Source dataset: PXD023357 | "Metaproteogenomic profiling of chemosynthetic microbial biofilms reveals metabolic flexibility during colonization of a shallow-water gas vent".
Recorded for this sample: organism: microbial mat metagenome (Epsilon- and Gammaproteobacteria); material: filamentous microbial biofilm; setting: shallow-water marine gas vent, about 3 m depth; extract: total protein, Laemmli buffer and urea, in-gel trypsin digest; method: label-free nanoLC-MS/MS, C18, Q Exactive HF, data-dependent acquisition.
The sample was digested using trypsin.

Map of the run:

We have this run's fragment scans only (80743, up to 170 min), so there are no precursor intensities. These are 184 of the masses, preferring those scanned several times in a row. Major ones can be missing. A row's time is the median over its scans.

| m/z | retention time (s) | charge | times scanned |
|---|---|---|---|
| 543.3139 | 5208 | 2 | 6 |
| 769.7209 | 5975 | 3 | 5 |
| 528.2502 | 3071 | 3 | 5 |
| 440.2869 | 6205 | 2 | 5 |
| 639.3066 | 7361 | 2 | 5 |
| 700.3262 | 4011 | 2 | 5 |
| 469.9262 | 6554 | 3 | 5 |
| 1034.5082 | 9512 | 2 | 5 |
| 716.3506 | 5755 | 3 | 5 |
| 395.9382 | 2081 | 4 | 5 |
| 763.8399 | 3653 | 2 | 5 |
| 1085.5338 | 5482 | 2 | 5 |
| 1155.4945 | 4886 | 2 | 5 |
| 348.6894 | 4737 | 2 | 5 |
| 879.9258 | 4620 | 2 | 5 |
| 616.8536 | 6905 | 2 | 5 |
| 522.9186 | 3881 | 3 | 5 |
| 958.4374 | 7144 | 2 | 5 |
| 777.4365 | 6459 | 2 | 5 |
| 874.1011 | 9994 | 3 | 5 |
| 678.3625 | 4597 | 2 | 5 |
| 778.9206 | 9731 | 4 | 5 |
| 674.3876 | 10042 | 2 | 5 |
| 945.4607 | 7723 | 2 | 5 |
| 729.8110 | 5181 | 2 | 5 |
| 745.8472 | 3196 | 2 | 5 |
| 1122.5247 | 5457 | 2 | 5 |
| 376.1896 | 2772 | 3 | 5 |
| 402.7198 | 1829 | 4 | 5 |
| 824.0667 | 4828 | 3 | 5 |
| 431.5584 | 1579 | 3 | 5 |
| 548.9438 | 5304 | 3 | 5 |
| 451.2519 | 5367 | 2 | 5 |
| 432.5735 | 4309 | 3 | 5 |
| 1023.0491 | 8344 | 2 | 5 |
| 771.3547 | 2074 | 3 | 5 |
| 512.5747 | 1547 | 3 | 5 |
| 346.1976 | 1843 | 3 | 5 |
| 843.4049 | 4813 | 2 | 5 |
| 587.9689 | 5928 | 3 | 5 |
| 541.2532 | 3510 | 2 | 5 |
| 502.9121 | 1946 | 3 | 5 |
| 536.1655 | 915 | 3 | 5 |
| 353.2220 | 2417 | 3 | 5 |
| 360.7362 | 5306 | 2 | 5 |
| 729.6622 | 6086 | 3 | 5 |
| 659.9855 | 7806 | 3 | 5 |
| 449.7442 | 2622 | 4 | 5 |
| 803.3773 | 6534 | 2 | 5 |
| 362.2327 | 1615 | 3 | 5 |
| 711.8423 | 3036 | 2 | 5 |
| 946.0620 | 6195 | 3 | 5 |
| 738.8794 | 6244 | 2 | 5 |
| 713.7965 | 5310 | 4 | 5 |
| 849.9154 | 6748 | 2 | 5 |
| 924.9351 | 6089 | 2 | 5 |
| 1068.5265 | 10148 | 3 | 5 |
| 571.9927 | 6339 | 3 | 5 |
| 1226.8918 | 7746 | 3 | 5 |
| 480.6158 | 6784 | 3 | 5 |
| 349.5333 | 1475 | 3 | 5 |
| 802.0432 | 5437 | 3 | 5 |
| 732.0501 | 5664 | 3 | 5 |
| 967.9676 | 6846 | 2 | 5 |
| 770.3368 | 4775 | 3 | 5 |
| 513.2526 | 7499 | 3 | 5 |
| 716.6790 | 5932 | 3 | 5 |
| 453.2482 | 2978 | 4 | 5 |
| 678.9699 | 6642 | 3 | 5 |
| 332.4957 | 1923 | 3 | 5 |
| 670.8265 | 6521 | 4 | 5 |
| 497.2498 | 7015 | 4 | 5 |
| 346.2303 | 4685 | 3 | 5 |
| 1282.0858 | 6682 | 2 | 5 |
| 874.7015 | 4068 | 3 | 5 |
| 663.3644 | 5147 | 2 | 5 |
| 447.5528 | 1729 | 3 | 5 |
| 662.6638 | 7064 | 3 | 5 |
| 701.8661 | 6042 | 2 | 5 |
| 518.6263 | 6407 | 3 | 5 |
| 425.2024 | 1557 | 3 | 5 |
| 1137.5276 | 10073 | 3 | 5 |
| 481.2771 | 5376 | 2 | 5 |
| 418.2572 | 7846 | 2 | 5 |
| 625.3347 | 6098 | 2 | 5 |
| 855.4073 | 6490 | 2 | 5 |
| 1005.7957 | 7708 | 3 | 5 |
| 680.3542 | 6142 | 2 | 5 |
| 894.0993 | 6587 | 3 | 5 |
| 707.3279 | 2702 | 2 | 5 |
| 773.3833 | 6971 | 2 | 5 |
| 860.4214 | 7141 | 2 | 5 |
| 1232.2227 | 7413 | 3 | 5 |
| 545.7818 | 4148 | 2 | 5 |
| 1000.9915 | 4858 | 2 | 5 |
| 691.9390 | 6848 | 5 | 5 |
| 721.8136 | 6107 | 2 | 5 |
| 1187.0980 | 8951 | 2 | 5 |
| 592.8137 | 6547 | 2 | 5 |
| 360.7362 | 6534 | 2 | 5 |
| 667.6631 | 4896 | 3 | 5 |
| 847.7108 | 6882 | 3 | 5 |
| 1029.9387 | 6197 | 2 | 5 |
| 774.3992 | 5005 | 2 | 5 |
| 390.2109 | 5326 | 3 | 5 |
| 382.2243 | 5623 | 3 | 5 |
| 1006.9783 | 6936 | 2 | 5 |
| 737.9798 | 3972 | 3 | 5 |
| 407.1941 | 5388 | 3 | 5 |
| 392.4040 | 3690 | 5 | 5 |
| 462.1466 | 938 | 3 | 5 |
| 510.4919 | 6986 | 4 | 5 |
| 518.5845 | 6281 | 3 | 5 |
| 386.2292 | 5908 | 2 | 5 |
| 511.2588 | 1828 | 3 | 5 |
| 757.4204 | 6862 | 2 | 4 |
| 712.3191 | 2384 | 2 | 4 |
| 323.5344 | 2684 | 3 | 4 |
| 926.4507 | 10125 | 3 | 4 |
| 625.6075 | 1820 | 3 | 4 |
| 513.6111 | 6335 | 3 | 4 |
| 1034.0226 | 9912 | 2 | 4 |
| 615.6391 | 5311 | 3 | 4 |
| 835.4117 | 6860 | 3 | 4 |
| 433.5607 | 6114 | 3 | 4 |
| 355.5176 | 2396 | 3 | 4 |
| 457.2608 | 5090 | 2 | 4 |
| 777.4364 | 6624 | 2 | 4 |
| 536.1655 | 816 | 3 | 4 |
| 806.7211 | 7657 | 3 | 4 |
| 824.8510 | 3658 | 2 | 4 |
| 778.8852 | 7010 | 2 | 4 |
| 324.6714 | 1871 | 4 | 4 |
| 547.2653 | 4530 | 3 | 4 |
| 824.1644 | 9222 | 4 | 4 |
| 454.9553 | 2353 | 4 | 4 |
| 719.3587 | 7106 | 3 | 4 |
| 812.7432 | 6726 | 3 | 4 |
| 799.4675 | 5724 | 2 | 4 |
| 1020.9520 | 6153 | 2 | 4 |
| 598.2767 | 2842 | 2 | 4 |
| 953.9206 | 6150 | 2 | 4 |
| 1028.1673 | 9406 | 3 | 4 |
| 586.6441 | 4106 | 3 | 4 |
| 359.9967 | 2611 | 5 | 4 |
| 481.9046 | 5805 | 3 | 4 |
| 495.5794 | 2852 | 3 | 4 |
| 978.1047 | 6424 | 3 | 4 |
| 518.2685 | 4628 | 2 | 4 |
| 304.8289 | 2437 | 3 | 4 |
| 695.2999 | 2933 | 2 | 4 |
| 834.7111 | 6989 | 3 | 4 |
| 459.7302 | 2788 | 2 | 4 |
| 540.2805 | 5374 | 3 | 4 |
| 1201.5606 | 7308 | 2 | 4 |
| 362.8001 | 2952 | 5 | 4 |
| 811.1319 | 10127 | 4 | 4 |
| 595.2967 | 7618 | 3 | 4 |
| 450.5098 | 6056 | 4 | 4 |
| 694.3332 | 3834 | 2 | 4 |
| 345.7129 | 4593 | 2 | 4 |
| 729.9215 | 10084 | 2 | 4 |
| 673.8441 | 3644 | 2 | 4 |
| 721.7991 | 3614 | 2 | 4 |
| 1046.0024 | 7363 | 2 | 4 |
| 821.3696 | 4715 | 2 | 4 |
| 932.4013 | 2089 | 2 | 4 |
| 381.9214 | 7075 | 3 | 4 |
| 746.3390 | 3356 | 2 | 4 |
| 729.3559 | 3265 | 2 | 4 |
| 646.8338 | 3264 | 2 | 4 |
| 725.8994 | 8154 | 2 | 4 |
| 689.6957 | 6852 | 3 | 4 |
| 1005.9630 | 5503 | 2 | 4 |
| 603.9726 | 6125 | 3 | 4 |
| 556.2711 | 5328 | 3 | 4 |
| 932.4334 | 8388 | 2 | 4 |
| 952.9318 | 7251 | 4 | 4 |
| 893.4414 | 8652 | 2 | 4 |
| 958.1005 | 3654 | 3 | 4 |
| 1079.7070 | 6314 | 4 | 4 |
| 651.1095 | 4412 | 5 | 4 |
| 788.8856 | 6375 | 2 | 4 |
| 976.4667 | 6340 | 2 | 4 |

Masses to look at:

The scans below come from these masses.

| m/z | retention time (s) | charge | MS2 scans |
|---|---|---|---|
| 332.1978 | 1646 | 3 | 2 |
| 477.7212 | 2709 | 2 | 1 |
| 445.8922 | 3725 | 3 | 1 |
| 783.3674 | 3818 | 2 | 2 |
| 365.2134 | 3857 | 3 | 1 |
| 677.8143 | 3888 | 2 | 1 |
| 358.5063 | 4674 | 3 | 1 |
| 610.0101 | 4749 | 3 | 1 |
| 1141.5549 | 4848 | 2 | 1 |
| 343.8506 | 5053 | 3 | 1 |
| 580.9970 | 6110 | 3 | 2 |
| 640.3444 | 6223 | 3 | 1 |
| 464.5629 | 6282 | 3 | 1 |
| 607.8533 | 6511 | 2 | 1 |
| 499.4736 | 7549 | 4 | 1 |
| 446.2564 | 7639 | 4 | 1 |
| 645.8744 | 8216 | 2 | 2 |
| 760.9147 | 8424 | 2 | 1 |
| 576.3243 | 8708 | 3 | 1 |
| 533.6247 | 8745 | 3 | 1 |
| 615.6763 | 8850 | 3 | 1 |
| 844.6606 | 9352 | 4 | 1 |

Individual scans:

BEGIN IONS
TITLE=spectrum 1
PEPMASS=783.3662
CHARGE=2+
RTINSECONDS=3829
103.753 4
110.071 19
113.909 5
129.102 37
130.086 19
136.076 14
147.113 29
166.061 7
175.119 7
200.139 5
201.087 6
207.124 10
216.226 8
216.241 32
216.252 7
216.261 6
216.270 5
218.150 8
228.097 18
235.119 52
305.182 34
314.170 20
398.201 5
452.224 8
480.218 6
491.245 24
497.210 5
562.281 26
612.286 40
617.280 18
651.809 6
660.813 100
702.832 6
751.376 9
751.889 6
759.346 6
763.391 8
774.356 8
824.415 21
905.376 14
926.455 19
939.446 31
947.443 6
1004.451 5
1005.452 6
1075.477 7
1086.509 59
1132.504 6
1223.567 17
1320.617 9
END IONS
Possible identities:
* GSTPHFDYVAGESAK, 99%
Explained peaks: [(110.071, "immonium H"), (129.102, "y1-H2O"), (130.086, "y1-NH3"), (136.076, "immonium Y"), (147.113, "y1"), (200.139, "y2-H2O"), (207.124, "internal PH-CO"), (218.150, "y2"), (228.097, "b3-H2O"), (235.119, "internal PH"), (305.182, "y3"), (452.224, "a5"), (480.218, "b5"), (491.245, "y5"), (497.210, "internal PHFD"), (562.281, "y6"), (612.286, "y11²⁺"), (651.809, "y12-H2O²⁺"), (660.813, "y12²⁺"), (759.346, "internal PHFDYV"), (774.356, "precursor-H2O²⁺"), (824.415, "y8"), (905.376, "b8"), (939.446, "y9"), (1004.451, "b9"), (1005.452, "b9+i"), (1075.477, "b10"), (1086.509, "y10"), (1132.504, "b11"), (1223.567, "y11"), (1320.617, "y12")]

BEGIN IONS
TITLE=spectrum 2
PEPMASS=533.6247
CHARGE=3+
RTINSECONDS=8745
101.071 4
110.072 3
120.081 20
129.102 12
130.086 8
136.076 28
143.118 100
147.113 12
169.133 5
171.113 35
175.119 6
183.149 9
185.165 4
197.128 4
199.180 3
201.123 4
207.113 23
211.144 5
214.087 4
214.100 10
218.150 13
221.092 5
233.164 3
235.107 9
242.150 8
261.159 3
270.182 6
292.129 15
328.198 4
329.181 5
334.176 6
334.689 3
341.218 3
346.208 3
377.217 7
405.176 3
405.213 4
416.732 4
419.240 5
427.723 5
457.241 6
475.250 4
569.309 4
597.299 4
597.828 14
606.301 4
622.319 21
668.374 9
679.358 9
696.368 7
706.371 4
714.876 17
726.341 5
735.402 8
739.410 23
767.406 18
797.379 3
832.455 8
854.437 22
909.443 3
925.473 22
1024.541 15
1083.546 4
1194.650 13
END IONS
Possible identities: unknown

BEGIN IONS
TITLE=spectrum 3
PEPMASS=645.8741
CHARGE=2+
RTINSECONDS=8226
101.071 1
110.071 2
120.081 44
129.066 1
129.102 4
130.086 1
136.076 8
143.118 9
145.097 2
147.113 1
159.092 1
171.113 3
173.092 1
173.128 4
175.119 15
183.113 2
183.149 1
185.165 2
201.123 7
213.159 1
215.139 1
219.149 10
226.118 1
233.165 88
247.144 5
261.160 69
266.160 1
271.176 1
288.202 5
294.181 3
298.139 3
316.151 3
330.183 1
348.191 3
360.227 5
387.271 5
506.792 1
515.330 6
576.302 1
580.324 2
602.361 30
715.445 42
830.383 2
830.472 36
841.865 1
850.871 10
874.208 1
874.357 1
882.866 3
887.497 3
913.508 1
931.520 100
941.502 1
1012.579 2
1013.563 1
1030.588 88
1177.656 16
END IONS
Possible identities: no peptide assigned

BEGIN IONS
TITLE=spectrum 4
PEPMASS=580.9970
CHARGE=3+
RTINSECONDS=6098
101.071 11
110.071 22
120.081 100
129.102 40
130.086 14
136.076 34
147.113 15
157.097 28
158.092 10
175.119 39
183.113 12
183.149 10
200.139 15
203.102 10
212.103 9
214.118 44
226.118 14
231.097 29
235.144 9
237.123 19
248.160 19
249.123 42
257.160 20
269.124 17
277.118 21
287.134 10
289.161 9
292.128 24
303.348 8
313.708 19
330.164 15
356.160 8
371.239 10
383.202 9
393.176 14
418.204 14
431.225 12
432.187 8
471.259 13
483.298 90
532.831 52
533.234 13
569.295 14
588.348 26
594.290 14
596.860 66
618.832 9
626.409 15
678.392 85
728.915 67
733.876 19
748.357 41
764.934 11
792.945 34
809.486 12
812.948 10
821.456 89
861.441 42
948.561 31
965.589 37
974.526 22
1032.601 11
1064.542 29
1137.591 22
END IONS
Possible identities:
* VGGATYQVPIEVRPVR, 99%
Explained peaks: [(101.071, "immonium Q"), (129.102, "a2"), (136.076, "immonium Y"), (157.097, "b2"), (158.092, "y1-NH3"), (175.119, "y1"), (214.118, "b3"), (257.160, "y2-NH3"), (287.134, "internal GGAT"), (292.128, "internal YQ"), (313.708, "y5²⁺"), (371.239, "y3"), (393.176, "internal TYQ"), (483.298, "y8²⁺"), (532.831, "y9²⁺"), (588.348, "y10-NH3²⁺"), (596.860, "y10²⁺"), (626.409, "y5"), (678.392, "y11²⁺"), (728.915, "y12²⁺"), (792.945, "y14²⁺"), (812.948, "y15-NH3²⁺"), (821.456, "y15²⁺"), (948.561, "y8-NH3"), (965.589, "y8")]

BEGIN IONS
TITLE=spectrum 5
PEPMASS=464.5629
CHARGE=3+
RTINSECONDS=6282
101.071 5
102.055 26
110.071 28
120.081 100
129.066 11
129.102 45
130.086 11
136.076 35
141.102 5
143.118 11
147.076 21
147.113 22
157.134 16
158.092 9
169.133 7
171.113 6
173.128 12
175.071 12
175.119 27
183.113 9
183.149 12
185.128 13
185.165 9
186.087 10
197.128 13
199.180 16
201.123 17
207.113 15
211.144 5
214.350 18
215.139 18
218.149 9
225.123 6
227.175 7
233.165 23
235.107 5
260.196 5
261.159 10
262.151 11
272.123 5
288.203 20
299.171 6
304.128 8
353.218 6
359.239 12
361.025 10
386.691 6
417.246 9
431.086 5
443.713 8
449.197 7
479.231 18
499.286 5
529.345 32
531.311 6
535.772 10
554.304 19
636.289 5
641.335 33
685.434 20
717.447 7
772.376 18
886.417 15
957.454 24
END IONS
Possible identities:
* SSFLANMSHEIR, 99%
Explained peaks: [(102.055, "immonium E"), (110.071, "immonium H"), (120.081, "immonium F"), (147.076, "a2"), (157.134, "internal LA-CO"), (158.092, "y1-NH3"), (175.071, "b2"), (175.119, "y1"), (185.128, "internal LA"), (186.087, "internal AN"), (207.113, "internal SF-CO"), (233.165, "internal FL-CO"), (235.107, "internal SF"), (261.159, "internal FL"), (288.203, "y2"), (299.171, "internal LAN"), (304.128, "b3-H2O"), (386.691, "y6²⁺"), (417.246, "y3"), (443.713, "y7²⁺"), (479.231, "y8²⁺"), (535.772, "y9²⁺"), (554.304, "y4"), (641.335, "y5"), (772.376, "y6"), (886.417, "y7"), (957.454, "y8")]

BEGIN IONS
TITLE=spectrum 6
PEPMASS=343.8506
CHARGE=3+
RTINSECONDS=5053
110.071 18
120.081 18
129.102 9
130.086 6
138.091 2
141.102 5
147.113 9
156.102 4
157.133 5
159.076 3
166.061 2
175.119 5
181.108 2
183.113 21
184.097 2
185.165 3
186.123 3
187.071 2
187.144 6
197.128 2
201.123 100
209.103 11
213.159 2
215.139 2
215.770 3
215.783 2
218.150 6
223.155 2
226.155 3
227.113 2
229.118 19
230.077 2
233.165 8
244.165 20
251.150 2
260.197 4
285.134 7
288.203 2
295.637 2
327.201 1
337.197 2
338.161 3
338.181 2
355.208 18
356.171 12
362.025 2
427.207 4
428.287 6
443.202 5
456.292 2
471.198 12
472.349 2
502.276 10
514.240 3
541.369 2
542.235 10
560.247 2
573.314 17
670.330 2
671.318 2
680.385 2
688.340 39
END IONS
Possible identities:
* LDLDAFHAK, 50%
* LDIDAFHAK, 50%
Explained peaks for the first candidate: [(110.071, "immonium H"), (120.081, "immonium F"), (129.102, "y1-H2O"), (130.086, "y1-NH3"), (147.113, "y1"), (159.076, "internal DA-CO"), (181.108, "internal HA-CO"), (187.071, "internal DA"), (201.123, "a2"), (209.103, "internal HA"), (218.150, "y2"), (229.118, "b2"), (285.134, "internal FH"), (337.197, "y3-H2O"), (355.208, "y3"), (356.171, "internal AFH"), (427.207, "internal AFHA"), (471.198, "internal DAFH"), (502.276, "y4"), (573.314, "y5"), (670.330, "y6-H2O"), (671.318, "y6-NH3"), (688.340, "y6")]

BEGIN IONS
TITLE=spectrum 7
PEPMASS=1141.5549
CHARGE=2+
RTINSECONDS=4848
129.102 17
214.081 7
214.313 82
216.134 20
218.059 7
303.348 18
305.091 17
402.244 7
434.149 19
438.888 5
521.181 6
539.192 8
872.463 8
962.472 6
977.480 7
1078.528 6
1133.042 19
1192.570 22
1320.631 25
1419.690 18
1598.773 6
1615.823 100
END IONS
Possible identities: no peptide assigned

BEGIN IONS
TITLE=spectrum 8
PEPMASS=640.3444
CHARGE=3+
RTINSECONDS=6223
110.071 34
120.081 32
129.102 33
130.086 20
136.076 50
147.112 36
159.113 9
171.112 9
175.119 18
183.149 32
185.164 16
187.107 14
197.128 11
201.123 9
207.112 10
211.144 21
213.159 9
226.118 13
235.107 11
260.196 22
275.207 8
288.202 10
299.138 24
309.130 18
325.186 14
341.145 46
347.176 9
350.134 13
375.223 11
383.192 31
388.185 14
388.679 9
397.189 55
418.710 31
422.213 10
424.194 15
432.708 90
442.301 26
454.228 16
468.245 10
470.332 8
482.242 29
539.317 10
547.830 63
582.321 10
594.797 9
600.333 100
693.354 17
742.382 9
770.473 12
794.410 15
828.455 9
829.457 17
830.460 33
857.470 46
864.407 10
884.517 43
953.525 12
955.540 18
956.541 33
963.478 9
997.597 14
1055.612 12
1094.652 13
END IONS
Possible identities:
* GNHIFSHAVVGSIPQDLK, 99%
Explained peaks: [(110.071, "immonium H"), (120.081, "immonium F"), (129.102, "y1-H2O"), (130.086, "y1-NH3"), (147.112, "y1"), (171.112, "internal AV"), (183.149, "internal IP-CO"), (201.123, "internal SI"), (207.112, "internal FS-CO"), (211.144, "internal IP"), (226.118, "internal PQ"), (235.107, "internal FS"), (260.196, "y2"), (309.130, "b3"), (341.145, "internal PQD"), (375.223, "y3"), (388.185, "b7-H2O²⁺"), (388.679, "b7-NH3²⁺"), (397.189, "b7²⁺"), (422.213, "b4"), (424.194, "b8-NH3²⁺"), (432.708, "b8²⁺"), (454.228, "internal IPQD"), (482.242, "b9²⁺"), (582.321, "y5-H2O"), (594.797, "b12-H2O²⁺"), (600.333, "y5"), (857.470, "y8"), (864.407, "b8"), (956.541, "y9"), (963.478, "b9"), (1055.612, "y10")]

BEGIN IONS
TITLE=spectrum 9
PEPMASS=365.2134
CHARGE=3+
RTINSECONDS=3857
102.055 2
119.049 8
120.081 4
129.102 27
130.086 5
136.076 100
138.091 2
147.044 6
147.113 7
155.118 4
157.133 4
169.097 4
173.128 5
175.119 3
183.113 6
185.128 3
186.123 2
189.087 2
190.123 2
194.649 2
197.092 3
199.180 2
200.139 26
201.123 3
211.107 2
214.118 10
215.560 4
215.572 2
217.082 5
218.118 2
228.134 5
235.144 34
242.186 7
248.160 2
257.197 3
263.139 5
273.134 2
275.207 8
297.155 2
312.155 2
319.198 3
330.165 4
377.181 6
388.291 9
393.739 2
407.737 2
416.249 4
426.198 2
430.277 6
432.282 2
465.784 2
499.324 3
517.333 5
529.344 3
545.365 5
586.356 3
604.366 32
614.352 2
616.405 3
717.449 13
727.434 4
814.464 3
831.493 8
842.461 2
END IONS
Possible identities:
* YVNLSELKK, 99%
Explained peaks: [(102.055, "immonium E"), (129.102, "y1-H2O"), (130.086, "y1-NH3"), (136.076, "immonium Y"), (147.113, "y1"), (173.128, "internal LS-CO"), (183.113, "internal LS-H2O"), (186.123, "internal VN-CO"), (189.087, "internal SE-CO"), (194.649, "y3²⁺"), (200.139, "internal NL-CO"), (201.123, "internal LS"), (214.118, "internal VN"), (217.082, "internal SE"), (228.134, "internal NL"), (235.144, "a2"), (242.186, "internal LK"), (257.197, "y2-H2O"), (263.139, "b2"), (275.207, "y2"), (312.155, "internal LSE-H2O"), (330.165, "internal LSE"), (377.181, "b3"), (388.291, "y3"), (407.737, "y7-NH3²⁺"), (416.249, "y7²⁺"), (465.784, "y8²⁺"), (499.324, "y4-H2O"), (517.333, "y4"), (586.356, "y5-H2O"), (604.366, "y5"), (717.449, "y6"), (814.464, "y7-NH3"), (831.493, "y7")]

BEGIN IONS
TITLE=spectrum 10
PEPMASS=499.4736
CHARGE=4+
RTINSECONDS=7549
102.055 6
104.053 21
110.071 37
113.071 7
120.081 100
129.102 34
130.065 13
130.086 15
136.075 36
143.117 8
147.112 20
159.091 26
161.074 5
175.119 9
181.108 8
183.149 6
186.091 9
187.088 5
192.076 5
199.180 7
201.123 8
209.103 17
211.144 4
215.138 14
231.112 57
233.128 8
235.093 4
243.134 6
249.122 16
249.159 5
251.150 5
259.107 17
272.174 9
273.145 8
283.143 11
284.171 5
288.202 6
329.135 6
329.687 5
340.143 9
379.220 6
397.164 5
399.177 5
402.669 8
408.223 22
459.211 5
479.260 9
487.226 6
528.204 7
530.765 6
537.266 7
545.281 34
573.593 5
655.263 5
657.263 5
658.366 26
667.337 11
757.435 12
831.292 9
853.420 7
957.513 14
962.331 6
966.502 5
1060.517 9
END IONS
Possible identities:
* EFGMAHMMN[+0.9840]GMVLHGGFK, 95%
Explained peaks: [(102.055, "a1"), (104.053, "immonium M"), (110.071, "immonium H"), (120.081, "immonium F"), (129.102, "y1-H2O"), (130.086, "y1-NH3"), (147.112, "y1"), (181.108, "internal AH-CO"), (209.103, "internal AH"), (249.122, "a2"), (251.150, "internal LH"), (259.107, "b2-H2O"), (273.145, "y5²⁺"), (329.687, "y6²⁺"), (340.143, "internal MAH"), (379.220, "y7²⁺"), (397.164, "internal GMAH"), (399.177, "internal HGGF"), (408.223, "y4"), (487.226, "y13³⁺"), (530.765, "y10²⁺"), (545.281, "y5"), (573.593, "y16³⁺"), (655.263, "b6-H2O"), (658.366, "y6"), (757.435, "y7"), (1060.517, "y10")]

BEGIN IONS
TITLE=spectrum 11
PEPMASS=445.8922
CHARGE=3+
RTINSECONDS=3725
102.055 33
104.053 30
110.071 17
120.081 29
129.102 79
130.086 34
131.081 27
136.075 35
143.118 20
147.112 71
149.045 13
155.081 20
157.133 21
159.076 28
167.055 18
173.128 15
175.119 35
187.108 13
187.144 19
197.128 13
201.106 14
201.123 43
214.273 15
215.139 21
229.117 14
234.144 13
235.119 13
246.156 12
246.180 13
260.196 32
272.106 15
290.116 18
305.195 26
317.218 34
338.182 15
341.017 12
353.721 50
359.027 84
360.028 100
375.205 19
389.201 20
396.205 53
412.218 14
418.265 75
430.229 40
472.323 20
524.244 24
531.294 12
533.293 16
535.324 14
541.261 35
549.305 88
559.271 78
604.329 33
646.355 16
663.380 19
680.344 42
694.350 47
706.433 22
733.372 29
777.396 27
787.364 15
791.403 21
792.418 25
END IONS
Possible identities:
* KSVDEPMETGIK isolated at M+2, 90%
Explained peaks: [(102.055, "immonium E"), (104.053, "immonium M"), (129.102, "y1-H2O"), (130.086, "y1-NH3"), (147.112, "y1"), (201.123, "y4-NH3²⁺"), (260.196, "y2"), (317.218, "y3"), (412.218, "b4-H2O"), (418.265, "y4"), (430.229, "b4"), (541.261, "b5-H2O"), (559.271, "b5"), (787.364, "b7")]

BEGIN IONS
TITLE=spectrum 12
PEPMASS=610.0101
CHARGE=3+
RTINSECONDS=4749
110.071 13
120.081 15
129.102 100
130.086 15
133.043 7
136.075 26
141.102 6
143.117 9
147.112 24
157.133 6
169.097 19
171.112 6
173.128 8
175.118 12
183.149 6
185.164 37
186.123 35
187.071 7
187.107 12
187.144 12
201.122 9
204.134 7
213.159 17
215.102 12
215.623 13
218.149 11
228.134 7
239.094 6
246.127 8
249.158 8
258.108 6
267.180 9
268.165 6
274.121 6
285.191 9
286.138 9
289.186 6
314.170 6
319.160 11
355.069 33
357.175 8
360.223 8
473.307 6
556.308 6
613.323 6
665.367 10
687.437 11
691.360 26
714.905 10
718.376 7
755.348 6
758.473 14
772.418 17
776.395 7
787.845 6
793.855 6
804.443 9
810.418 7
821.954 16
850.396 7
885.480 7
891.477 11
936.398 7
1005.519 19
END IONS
Possible identities:
* AAATIAAN[+0.9840]AANIIKESVAK, 30%
* AAATIAANAAN[+0.9840]IIKESVAK, 20%
* AIEAIKENALTGKIGDGK, 10%
Explained peaks for the first candidate: [(129.102, "y1-H2O"), (130.086, "y1-NH3"), (147.112, "y1"), (186.123, "a3"), (201.122, "y2-NH3"), (218.149, "y2"), (665.367, "y13²⁺")]

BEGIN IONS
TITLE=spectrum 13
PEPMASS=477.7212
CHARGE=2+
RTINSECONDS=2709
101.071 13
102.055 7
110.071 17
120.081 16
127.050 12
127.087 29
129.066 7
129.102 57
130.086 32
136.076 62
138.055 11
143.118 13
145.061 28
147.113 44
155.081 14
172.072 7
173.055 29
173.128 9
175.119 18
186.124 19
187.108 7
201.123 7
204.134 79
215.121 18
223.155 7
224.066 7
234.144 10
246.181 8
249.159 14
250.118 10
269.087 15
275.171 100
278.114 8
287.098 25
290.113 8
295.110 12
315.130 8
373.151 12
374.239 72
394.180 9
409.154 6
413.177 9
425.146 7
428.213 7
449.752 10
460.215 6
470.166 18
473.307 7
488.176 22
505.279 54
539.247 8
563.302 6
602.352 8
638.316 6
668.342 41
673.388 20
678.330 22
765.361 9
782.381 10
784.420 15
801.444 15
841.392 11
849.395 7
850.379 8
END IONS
Possible identities:
* DGNYMVAGK, 99%
Explained peaks: [(101.071, "internal AG-CO"), (129.066, "internal AG"), (129.102, "y1-H2O"), (130.086, "y1-NH3"), (136.076, "immonium Y"), (145.061, "a2"), (147.113, "y1"), (172.072, "internal GN"), (173.055, "b2"), (186.124, "y2-H2O"), (187.108, "y2-NH3"), (204.134, "y2"), (250.118, "internal NY-CO"), (269.087, "b3-H2O"), (275.171, "y3"), (278.114, "internal NY"), (287.098, "b3"), (295.110, "internal YM"), (374.239, "y4"), (394.180, "internal YMV"), (409.154, "internal NYM"), (505.279, "y5"), (668.342, "y6"), (765.361, "y7-NH3"), (782.381, "y7")]

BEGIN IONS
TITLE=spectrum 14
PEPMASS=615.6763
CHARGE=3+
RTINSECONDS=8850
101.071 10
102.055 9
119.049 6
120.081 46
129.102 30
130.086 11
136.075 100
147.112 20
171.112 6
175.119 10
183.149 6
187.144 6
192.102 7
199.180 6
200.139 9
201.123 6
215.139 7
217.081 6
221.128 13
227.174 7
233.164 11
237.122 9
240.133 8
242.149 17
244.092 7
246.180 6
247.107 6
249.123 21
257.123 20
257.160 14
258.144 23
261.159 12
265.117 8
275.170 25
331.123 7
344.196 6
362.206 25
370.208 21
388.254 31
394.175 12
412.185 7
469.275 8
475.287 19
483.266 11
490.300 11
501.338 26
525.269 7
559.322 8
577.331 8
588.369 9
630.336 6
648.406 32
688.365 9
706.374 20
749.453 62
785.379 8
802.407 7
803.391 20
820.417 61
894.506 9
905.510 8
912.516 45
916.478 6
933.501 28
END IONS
Possible identities:
* KFTLSENIYTFLLQK, 99%
Explained peaks: [(101.071, "immonium Q"), (102.055, "immonium E"), (120.081, "immonium F"), (129.102, "y1-H2O"), (130.086, "y1-NH3"), (136.075, "immonium Y"), (147.112, "y1"), (187.144, "internal TL-CO"), (199.180, "internal LL-CO"), (201.123, "internal LS"), (215.139, "internal TL"), (217.081, "internal SE"), (221.128, "internal FT-CO"), (227.174, "internal LL"), (233.164, "internal FL-CO"), (237.122, "internal YT-CO"), (242.149, "internal LQ"), (244.092, "internal EN"), (247.107, "internal YT-H2O"), (249.123, "internal FT"), (257.160, "y2-H2O"), (258.144, "y2-NH3"), (261.159, "internal FL"), (265.117, "internal YT"), (275.170, "y2"), (331.123, "internal SEN"), (344.196, "internal FTL-H2O"), (362.206, "internal FTL"), (388.254, "y3"), (394.175, "internal YTF-H2O"), (412.185, "internal YTF"), (475.287, "internal TFLL"), (490.300, "b4"), (501.338, "y4"), (525.269, "internal IYTF"), (559.322, "b5-H2O"), (577.331, "b5"), (648.406, "y5"), (688.365, "b6-H2O"), (706.374, "b6"), (749.453, "y6"), (802.407, "b7-H2O"), (803.391, "b7-NH3"), (820.417, "b7"), (894.506, "y7-H2O"), (905.510, "a8"), (912.516, "y7"), (916.478, "b8-NH3"), (933.501, "b8")]

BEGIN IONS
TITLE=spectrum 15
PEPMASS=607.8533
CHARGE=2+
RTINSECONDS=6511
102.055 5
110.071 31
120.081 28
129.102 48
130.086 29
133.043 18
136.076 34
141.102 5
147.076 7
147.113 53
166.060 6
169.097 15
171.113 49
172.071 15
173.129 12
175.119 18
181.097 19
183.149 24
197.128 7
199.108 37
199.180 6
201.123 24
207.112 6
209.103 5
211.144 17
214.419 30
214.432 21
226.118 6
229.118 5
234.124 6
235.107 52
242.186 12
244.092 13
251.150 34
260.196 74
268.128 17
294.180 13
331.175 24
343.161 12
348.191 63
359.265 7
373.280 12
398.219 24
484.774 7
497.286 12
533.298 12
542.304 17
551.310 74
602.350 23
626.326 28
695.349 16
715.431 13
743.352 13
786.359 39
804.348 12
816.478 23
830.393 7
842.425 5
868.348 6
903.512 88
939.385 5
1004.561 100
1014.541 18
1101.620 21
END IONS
Possible identities:
* IPTSTLNEVLK, 99%
Explained peaks: [(102.055, "immonium E"), (129.102, "y1-H2O"), (130.086, "y1-NH3"), (147.113, "y1"), (183.149, "a2"), (211.144, "b2"), (242.186, "y2-H2O"), (260.196, "y2"), (294.180, "b3-H2O"), (343.161, "internal NEV"), (359.265, "y3"), (542.304, "y10-H2O²⁺"), (551.310, "y10²⁺"), (602.350, "y5"), (715.431, "y6"), (816.478, "y7"), (903.512, "y8"), (1004.561, "y9"), (1101.620, "y10")]

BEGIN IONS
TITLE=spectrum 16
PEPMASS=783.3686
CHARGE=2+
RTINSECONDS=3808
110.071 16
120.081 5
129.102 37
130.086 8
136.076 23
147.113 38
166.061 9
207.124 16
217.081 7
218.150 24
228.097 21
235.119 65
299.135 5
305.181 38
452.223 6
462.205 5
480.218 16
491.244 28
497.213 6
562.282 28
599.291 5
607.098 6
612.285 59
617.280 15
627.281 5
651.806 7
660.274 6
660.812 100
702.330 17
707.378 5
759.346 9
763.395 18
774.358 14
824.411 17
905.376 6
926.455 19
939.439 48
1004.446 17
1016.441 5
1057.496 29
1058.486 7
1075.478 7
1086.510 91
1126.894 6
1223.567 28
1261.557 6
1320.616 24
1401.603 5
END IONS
The same precursor as scan 1 and at about the same time. Recurring here: that scan's y6, y8, y9, y10, y11, y11²⁺, y12 and y12²⁺.
Possible identities:
* GSTPHFDYVAGESAK, 99%
Explained peaks: [(110.071, "immonium H"), (120.081, "immonium F"), (129.102, "y1-H2O"), (130.086, "y1-NH3"), (136.076, "immonium Y"), (147.113, "y1"), (207.124, "internal PH-CO"), (217.081, "internal ES"), (218.150, "y2"), (228.097, "b3-H2O"), (235.119, "internal PH"), (305.181, "y3"), (452.223, "a5"), (462.205, "b5-H2O"), (480.218, "b5"), (491.244, "y5"), (497.213, "internal PHFD"), (562.282, "y6"), (599.291, "a6"), (612.285, "y11²⁺"), (627.281, "b6"), (651.806, "y12-H2O²⁺"), (660.274, "internal PHFDY"), (660.812, "y12²⁺"), (702.330, "y13-H2O²⁺"), (759.346, "internal PHFDYV"), (774.358, "precursor-H2O²⁺"), (824.411, "y8"), (905.376, "b8"), (939.439, "y9"), (1004.446, "b9"), (1075.478, "b10"), (1086.510, "y10"), (1223.567, "y11"), (1261.557, "b12"), (1320.616, "y12"), (1401.603, "b14-H2O")]

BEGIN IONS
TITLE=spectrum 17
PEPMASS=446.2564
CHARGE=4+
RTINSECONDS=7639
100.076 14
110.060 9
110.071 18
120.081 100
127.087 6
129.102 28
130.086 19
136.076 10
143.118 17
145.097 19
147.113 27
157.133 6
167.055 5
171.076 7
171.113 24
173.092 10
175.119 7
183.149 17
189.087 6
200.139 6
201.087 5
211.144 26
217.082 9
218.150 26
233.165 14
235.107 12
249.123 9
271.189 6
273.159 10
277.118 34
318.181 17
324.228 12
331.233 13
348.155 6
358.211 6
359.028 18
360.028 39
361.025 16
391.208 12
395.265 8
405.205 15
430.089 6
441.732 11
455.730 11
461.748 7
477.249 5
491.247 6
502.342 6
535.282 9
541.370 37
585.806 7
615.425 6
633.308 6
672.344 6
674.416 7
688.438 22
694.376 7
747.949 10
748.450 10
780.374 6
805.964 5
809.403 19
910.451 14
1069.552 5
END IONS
Possible identities:
* ATDFVRPGHIFPLIAK, 99%
Explained peaks: [(110.071, "immonium H"), (120.081, "immonium F"), (129.102, "y1-H2O"), (130.086, "y1-NH3"), (145.097, "a2"), (147.113, "y1"), (173.092, "b2"), (200.139, "y2-H2O"), (218.150, "y2"), (271.189, "y5²⁺"), (324.228, "internal PLI"), (331.233, "y3"), (358.211, "internal IFP"), (395.265, "internal PLIA"), (491.247, "b9²⁺"), (541.370, "y5"), (672.344, "b6-H2O"), (674.416, "y12²⁺"), (688.438, "y6"), (747.949, "y13²⁺"), (748.450, "y13²⁺+i")]

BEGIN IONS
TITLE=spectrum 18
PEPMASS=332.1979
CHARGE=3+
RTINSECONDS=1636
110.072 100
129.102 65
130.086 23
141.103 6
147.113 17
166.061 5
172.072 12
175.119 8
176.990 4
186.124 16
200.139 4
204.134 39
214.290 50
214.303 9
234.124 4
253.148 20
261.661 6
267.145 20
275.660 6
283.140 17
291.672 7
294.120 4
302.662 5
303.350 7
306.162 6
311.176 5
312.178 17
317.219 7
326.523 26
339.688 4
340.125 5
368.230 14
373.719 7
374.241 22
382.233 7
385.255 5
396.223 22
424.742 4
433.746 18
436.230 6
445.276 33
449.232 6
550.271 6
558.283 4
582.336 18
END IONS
Possible identities:
* KGNIHAGIGK, 99%
Explained peaks: [(110.072, "immonium H"), (129.102, "y1-H2O"), (130.086, "y1-NH3"), (147.113, "y1"), (172.072, "internal GN"), (186.124, "b2"), (204.134, "y2"), (267.145, "b5-NH3²⁺"), (275.660, "b5²⁺"), (283.140, "b3-NH3"), (291.672, "y6²⁺"), (302.662, "b6-NH3²⁺"), (311.176, "b6²⁺"), (317.219, "y3"), (326.523, "precursor-NH3³⁺"), (339.688, "b7²⁺"), (374.241, "y4"), (424.742, "b9²⁺"), (433.746, "y9²⁺"), (436.230, "internal NIHA"), (445.276, "y5"), (582.336, "y6")]

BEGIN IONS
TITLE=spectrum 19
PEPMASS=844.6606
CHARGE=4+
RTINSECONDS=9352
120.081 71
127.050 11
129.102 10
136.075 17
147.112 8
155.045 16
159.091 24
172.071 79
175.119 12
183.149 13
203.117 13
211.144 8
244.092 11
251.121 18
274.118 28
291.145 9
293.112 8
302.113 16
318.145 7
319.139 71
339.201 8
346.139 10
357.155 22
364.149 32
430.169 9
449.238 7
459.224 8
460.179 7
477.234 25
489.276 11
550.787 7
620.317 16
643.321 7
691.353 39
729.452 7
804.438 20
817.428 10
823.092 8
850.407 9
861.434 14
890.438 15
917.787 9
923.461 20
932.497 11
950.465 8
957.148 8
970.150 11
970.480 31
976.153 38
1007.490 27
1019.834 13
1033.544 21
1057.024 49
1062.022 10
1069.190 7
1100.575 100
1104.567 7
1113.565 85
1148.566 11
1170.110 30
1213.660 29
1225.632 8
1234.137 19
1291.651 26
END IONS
Possible identities: no peptide assigned

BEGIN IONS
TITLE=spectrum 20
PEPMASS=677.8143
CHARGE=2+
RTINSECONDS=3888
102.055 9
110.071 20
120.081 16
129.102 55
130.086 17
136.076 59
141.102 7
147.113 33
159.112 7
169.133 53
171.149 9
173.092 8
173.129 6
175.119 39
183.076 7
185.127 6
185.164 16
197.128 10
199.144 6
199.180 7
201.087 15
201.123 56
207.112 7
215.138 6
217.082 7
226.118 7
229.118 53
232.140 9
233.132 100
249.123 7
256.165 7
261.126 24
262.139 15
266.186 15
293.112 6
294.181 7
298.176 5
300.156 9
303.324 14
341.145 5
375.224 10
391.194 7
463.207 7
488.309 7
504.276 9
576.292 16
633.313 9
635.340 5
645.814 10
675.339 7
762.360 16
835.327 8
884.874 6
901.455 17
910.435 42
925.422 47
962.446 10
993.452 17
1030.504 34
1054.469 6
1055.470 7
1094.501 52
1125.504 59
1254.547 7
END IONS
Possible identities:
* VEAEYEEISER isolated at M+1, 99%
Explained peaks: [(102.055, "immonium E"), (136.076, "immonium Y"), (175.119, "y1"), (201.123, "a2"), (229.118, "b2"), (300.156, "b3"), (391.194, "y3"), (504.276, "y4"), (633.313, "y5"), (762.360, "y6"), (925.422, "y7"), (1054.469, "y8"), (1055.470, "y8+i"), (1125.504, "y9"), (1254.547, "y10")]

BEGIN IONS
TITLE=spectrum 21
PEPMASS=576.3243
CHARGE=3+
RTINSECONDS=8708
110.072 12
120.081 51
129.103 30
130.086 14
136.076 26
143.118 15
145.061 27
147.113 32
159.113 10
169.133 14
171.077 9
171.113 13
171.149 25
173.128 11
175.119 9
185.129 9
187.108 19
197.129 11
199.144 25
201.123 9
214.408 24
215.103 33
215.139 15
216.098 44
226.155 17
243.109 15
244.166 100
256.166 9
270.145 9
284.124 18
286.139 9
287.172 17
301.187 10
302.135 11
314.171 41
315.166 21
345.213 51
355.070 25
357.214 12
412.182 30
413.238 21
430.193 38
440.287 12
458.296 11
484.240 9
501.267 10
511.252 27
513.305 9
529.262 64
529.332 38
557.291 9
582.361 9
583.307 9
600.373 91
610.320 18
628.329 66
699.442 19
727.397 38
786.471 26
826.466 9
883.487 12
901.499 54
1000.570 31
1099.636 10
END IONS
Possible identities:
* SGAVDVVVVDSVAALTPK, 99%
Explained peaks: [(129.103, "y1-H2O"), (130.086, "y1-NH3"), (143.118, "internal AV-CO"), (145.061, "b2"), (147.113, "y1"), (159.113, "internal SV-CO"), (171.113, "internal AV"), (171.149, "internal VV-CO"), (185.129, "internal AL"), (187.108, "internal SV"), (197.129, "internal LT-H2O"), (199.144, "internal VV"), (215.103, "internal VD"), (215.139, "internal LT"), (216.098, "b3"), (226.155, "y2-H2O"), (244.166, "y2"), (256.166, "y5-H2O²⁺"), (284.124, "internal VDS-H2O"), (286.139, "internal AVD"), (287.172, "a4"), (302.135, "internal VDS"), (314.171, "internal VDV"), (315.166, "b4"), (345.213, "y3"), (357.214, "internal AALT"), (412.182, "b5-H2O"), (413.238, "internal VDVV"), (430.193, "b5"), (440.287, "y4-H2O"), (458.296, "y4"), (501.267, "a6"), (511.252, "b6-H2O"), (529.262, "b6"), (529.332, "y5"), (582.361, "y6-H2O"), (600.373, "y6"), (610.320, "b7-H2O"), (628.329, "b7"), (699.442, "y7"), (727.397, "b8"), (786.471, "y8"), (826.466, "b9"), (883.487, "y9-H2O"), (901.499, "y9"), (1000.570, "y10"), (1099.636, "y11")]

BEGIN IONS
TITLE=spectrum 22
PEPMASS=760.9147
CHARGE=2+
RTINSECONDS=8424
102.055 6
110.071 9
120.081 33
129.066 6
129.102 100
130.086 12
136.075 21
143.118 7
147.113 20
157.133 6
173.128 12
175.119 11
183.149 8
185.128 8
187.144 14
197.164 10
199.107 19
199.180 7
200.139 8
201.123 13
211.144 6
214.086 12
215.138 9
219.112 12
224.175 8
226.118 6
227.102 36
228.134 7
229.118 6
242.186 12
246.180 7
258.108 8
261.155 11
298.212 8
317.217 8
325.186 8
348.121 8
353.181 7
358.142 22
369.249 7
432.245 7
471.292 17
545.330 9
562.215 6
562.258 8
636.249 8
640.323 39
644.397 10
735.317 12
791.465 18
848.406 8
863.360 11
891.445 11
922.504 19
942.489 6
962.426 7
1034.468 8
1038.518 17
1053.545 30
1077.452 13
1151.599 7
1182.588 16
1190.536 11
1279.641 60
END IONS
Possible identities:
* KLPEMMFVIDAVK, 99%
Explained peaks: [(102.055, "immonium E"), (120.081, "immonium F"), (129.102, "y1-H2O"), (130.086, "y1-NH3"), (147.113, "y1"), (224.175, "b2-H2O"), (242.186, "b2"), (246.180, "y2"), (317.217, "y3"), (358.142, "internal PEM"), (432.245, "y4"), (545.330, "y5"), (636.249, "internal PEMMF"), (640.323, "y11²⁺"), (644.397, "y6"), (735.317, "internal PEMMFV"), (791.465, "y7"), (922.504, "y8"), (1053.545, "y9"), (1182.588, "y10"), (1279.641, "y11")]

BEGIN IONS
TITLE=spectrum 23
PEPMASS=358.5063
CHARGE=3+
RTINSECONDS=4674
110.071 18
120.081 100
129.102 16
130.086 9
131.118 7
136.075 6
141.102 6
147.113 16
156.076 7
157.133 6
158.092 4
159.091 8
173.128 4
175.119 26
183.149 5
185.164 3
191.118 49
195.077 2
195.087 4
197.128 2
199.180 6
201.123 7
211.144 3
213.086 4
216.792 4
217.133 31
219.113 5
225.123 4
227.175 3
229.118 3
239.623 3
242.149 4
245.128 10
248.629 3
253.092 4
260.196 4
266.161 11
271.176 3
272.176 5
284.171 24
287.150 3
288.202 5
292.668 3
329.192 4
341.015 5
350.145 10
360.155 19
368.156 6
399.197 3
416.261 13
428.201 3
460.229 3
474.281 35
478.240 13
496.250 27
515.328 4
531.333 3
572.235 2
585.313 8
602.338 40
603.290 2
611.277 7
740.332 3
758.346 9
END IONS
Possible identities:
* AFPFDPDHK, 99%
Explained peaks: [(110.071, "immonium H"), (120.081, "immonium F"), (129.102, "y1-H2O"), (130.086, "y1-NH3"), (147.113, "y1"), (191.118, "a2"), (213.086, "internal DP"), (217.133, "internal FP-CO"), (219.113, "b2"), (239.623, "y4-H2O²⁺"), (245.128, "internal FP"), (248.629, "y4²⁺"), (253.092, "internal DH"), (266.161, "y2-H2O"), (284.171, "y2"), (350.145, "internal PDH"), (360.155, "internal PFD"), (399.197, "y3"), (428.201, "y7²⁺"), (478.240, "y4-H2O"), (496.250, "y4"), (572.235, "internal PFDPD"), (611.277, "y5"), (740.332, "y6-H2O"), (758.346, "y6")]

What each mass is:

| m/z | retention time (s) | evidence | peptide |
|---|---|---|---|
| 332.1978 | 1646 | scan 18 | KGNIHAGIGK |
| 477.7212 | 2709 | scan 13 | DGNYMVAGK |
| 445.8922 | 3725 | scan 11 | KSVDEPMETGIK isolated at M+2 |
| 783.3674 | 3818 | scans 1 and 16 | GSTPHFDYVAGESAK |
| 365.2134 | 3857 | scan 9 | YVNLSELKK |
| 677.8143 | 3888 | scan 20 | VEAEYEEISER isolated at M+1 |
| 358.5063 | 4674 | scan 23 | AFPFDPDHK |
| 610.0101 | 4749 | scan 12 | AAATIAAN[+0.9840]AANIIKESVAK (only a guess) |
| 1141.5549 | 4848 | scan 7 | not assigned |
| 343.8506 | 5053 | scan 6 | LDLDAFHAK (I or L uncertain) |
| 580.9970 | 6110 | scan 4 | VGGATYQVPIEVRPVR |
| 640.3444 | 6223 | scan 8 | GNHIFSHAVVGSIPQDLK |
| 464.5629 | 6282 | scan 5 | SSFLANMSHEIR |
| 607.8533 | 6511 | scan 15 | IPTSTLNEVLK |
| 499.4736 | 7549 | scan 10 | EFGMAHMMN[+0.9840]GMVLHGGFK |
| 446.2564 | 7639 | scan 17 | ATDFVRPGHIFPLIAK |
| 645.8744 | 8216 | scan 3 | not assigned |
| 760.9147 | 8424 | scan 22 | KLPEMMFVIDAVK |
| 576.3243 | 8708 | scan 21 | SGAVDVVVVDSVAALTPK |
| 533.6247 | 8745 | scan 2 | not assigned |
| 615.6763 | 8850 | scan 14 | KFTLSENIYTFLLQK |
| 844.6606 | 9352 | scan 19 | not assigned |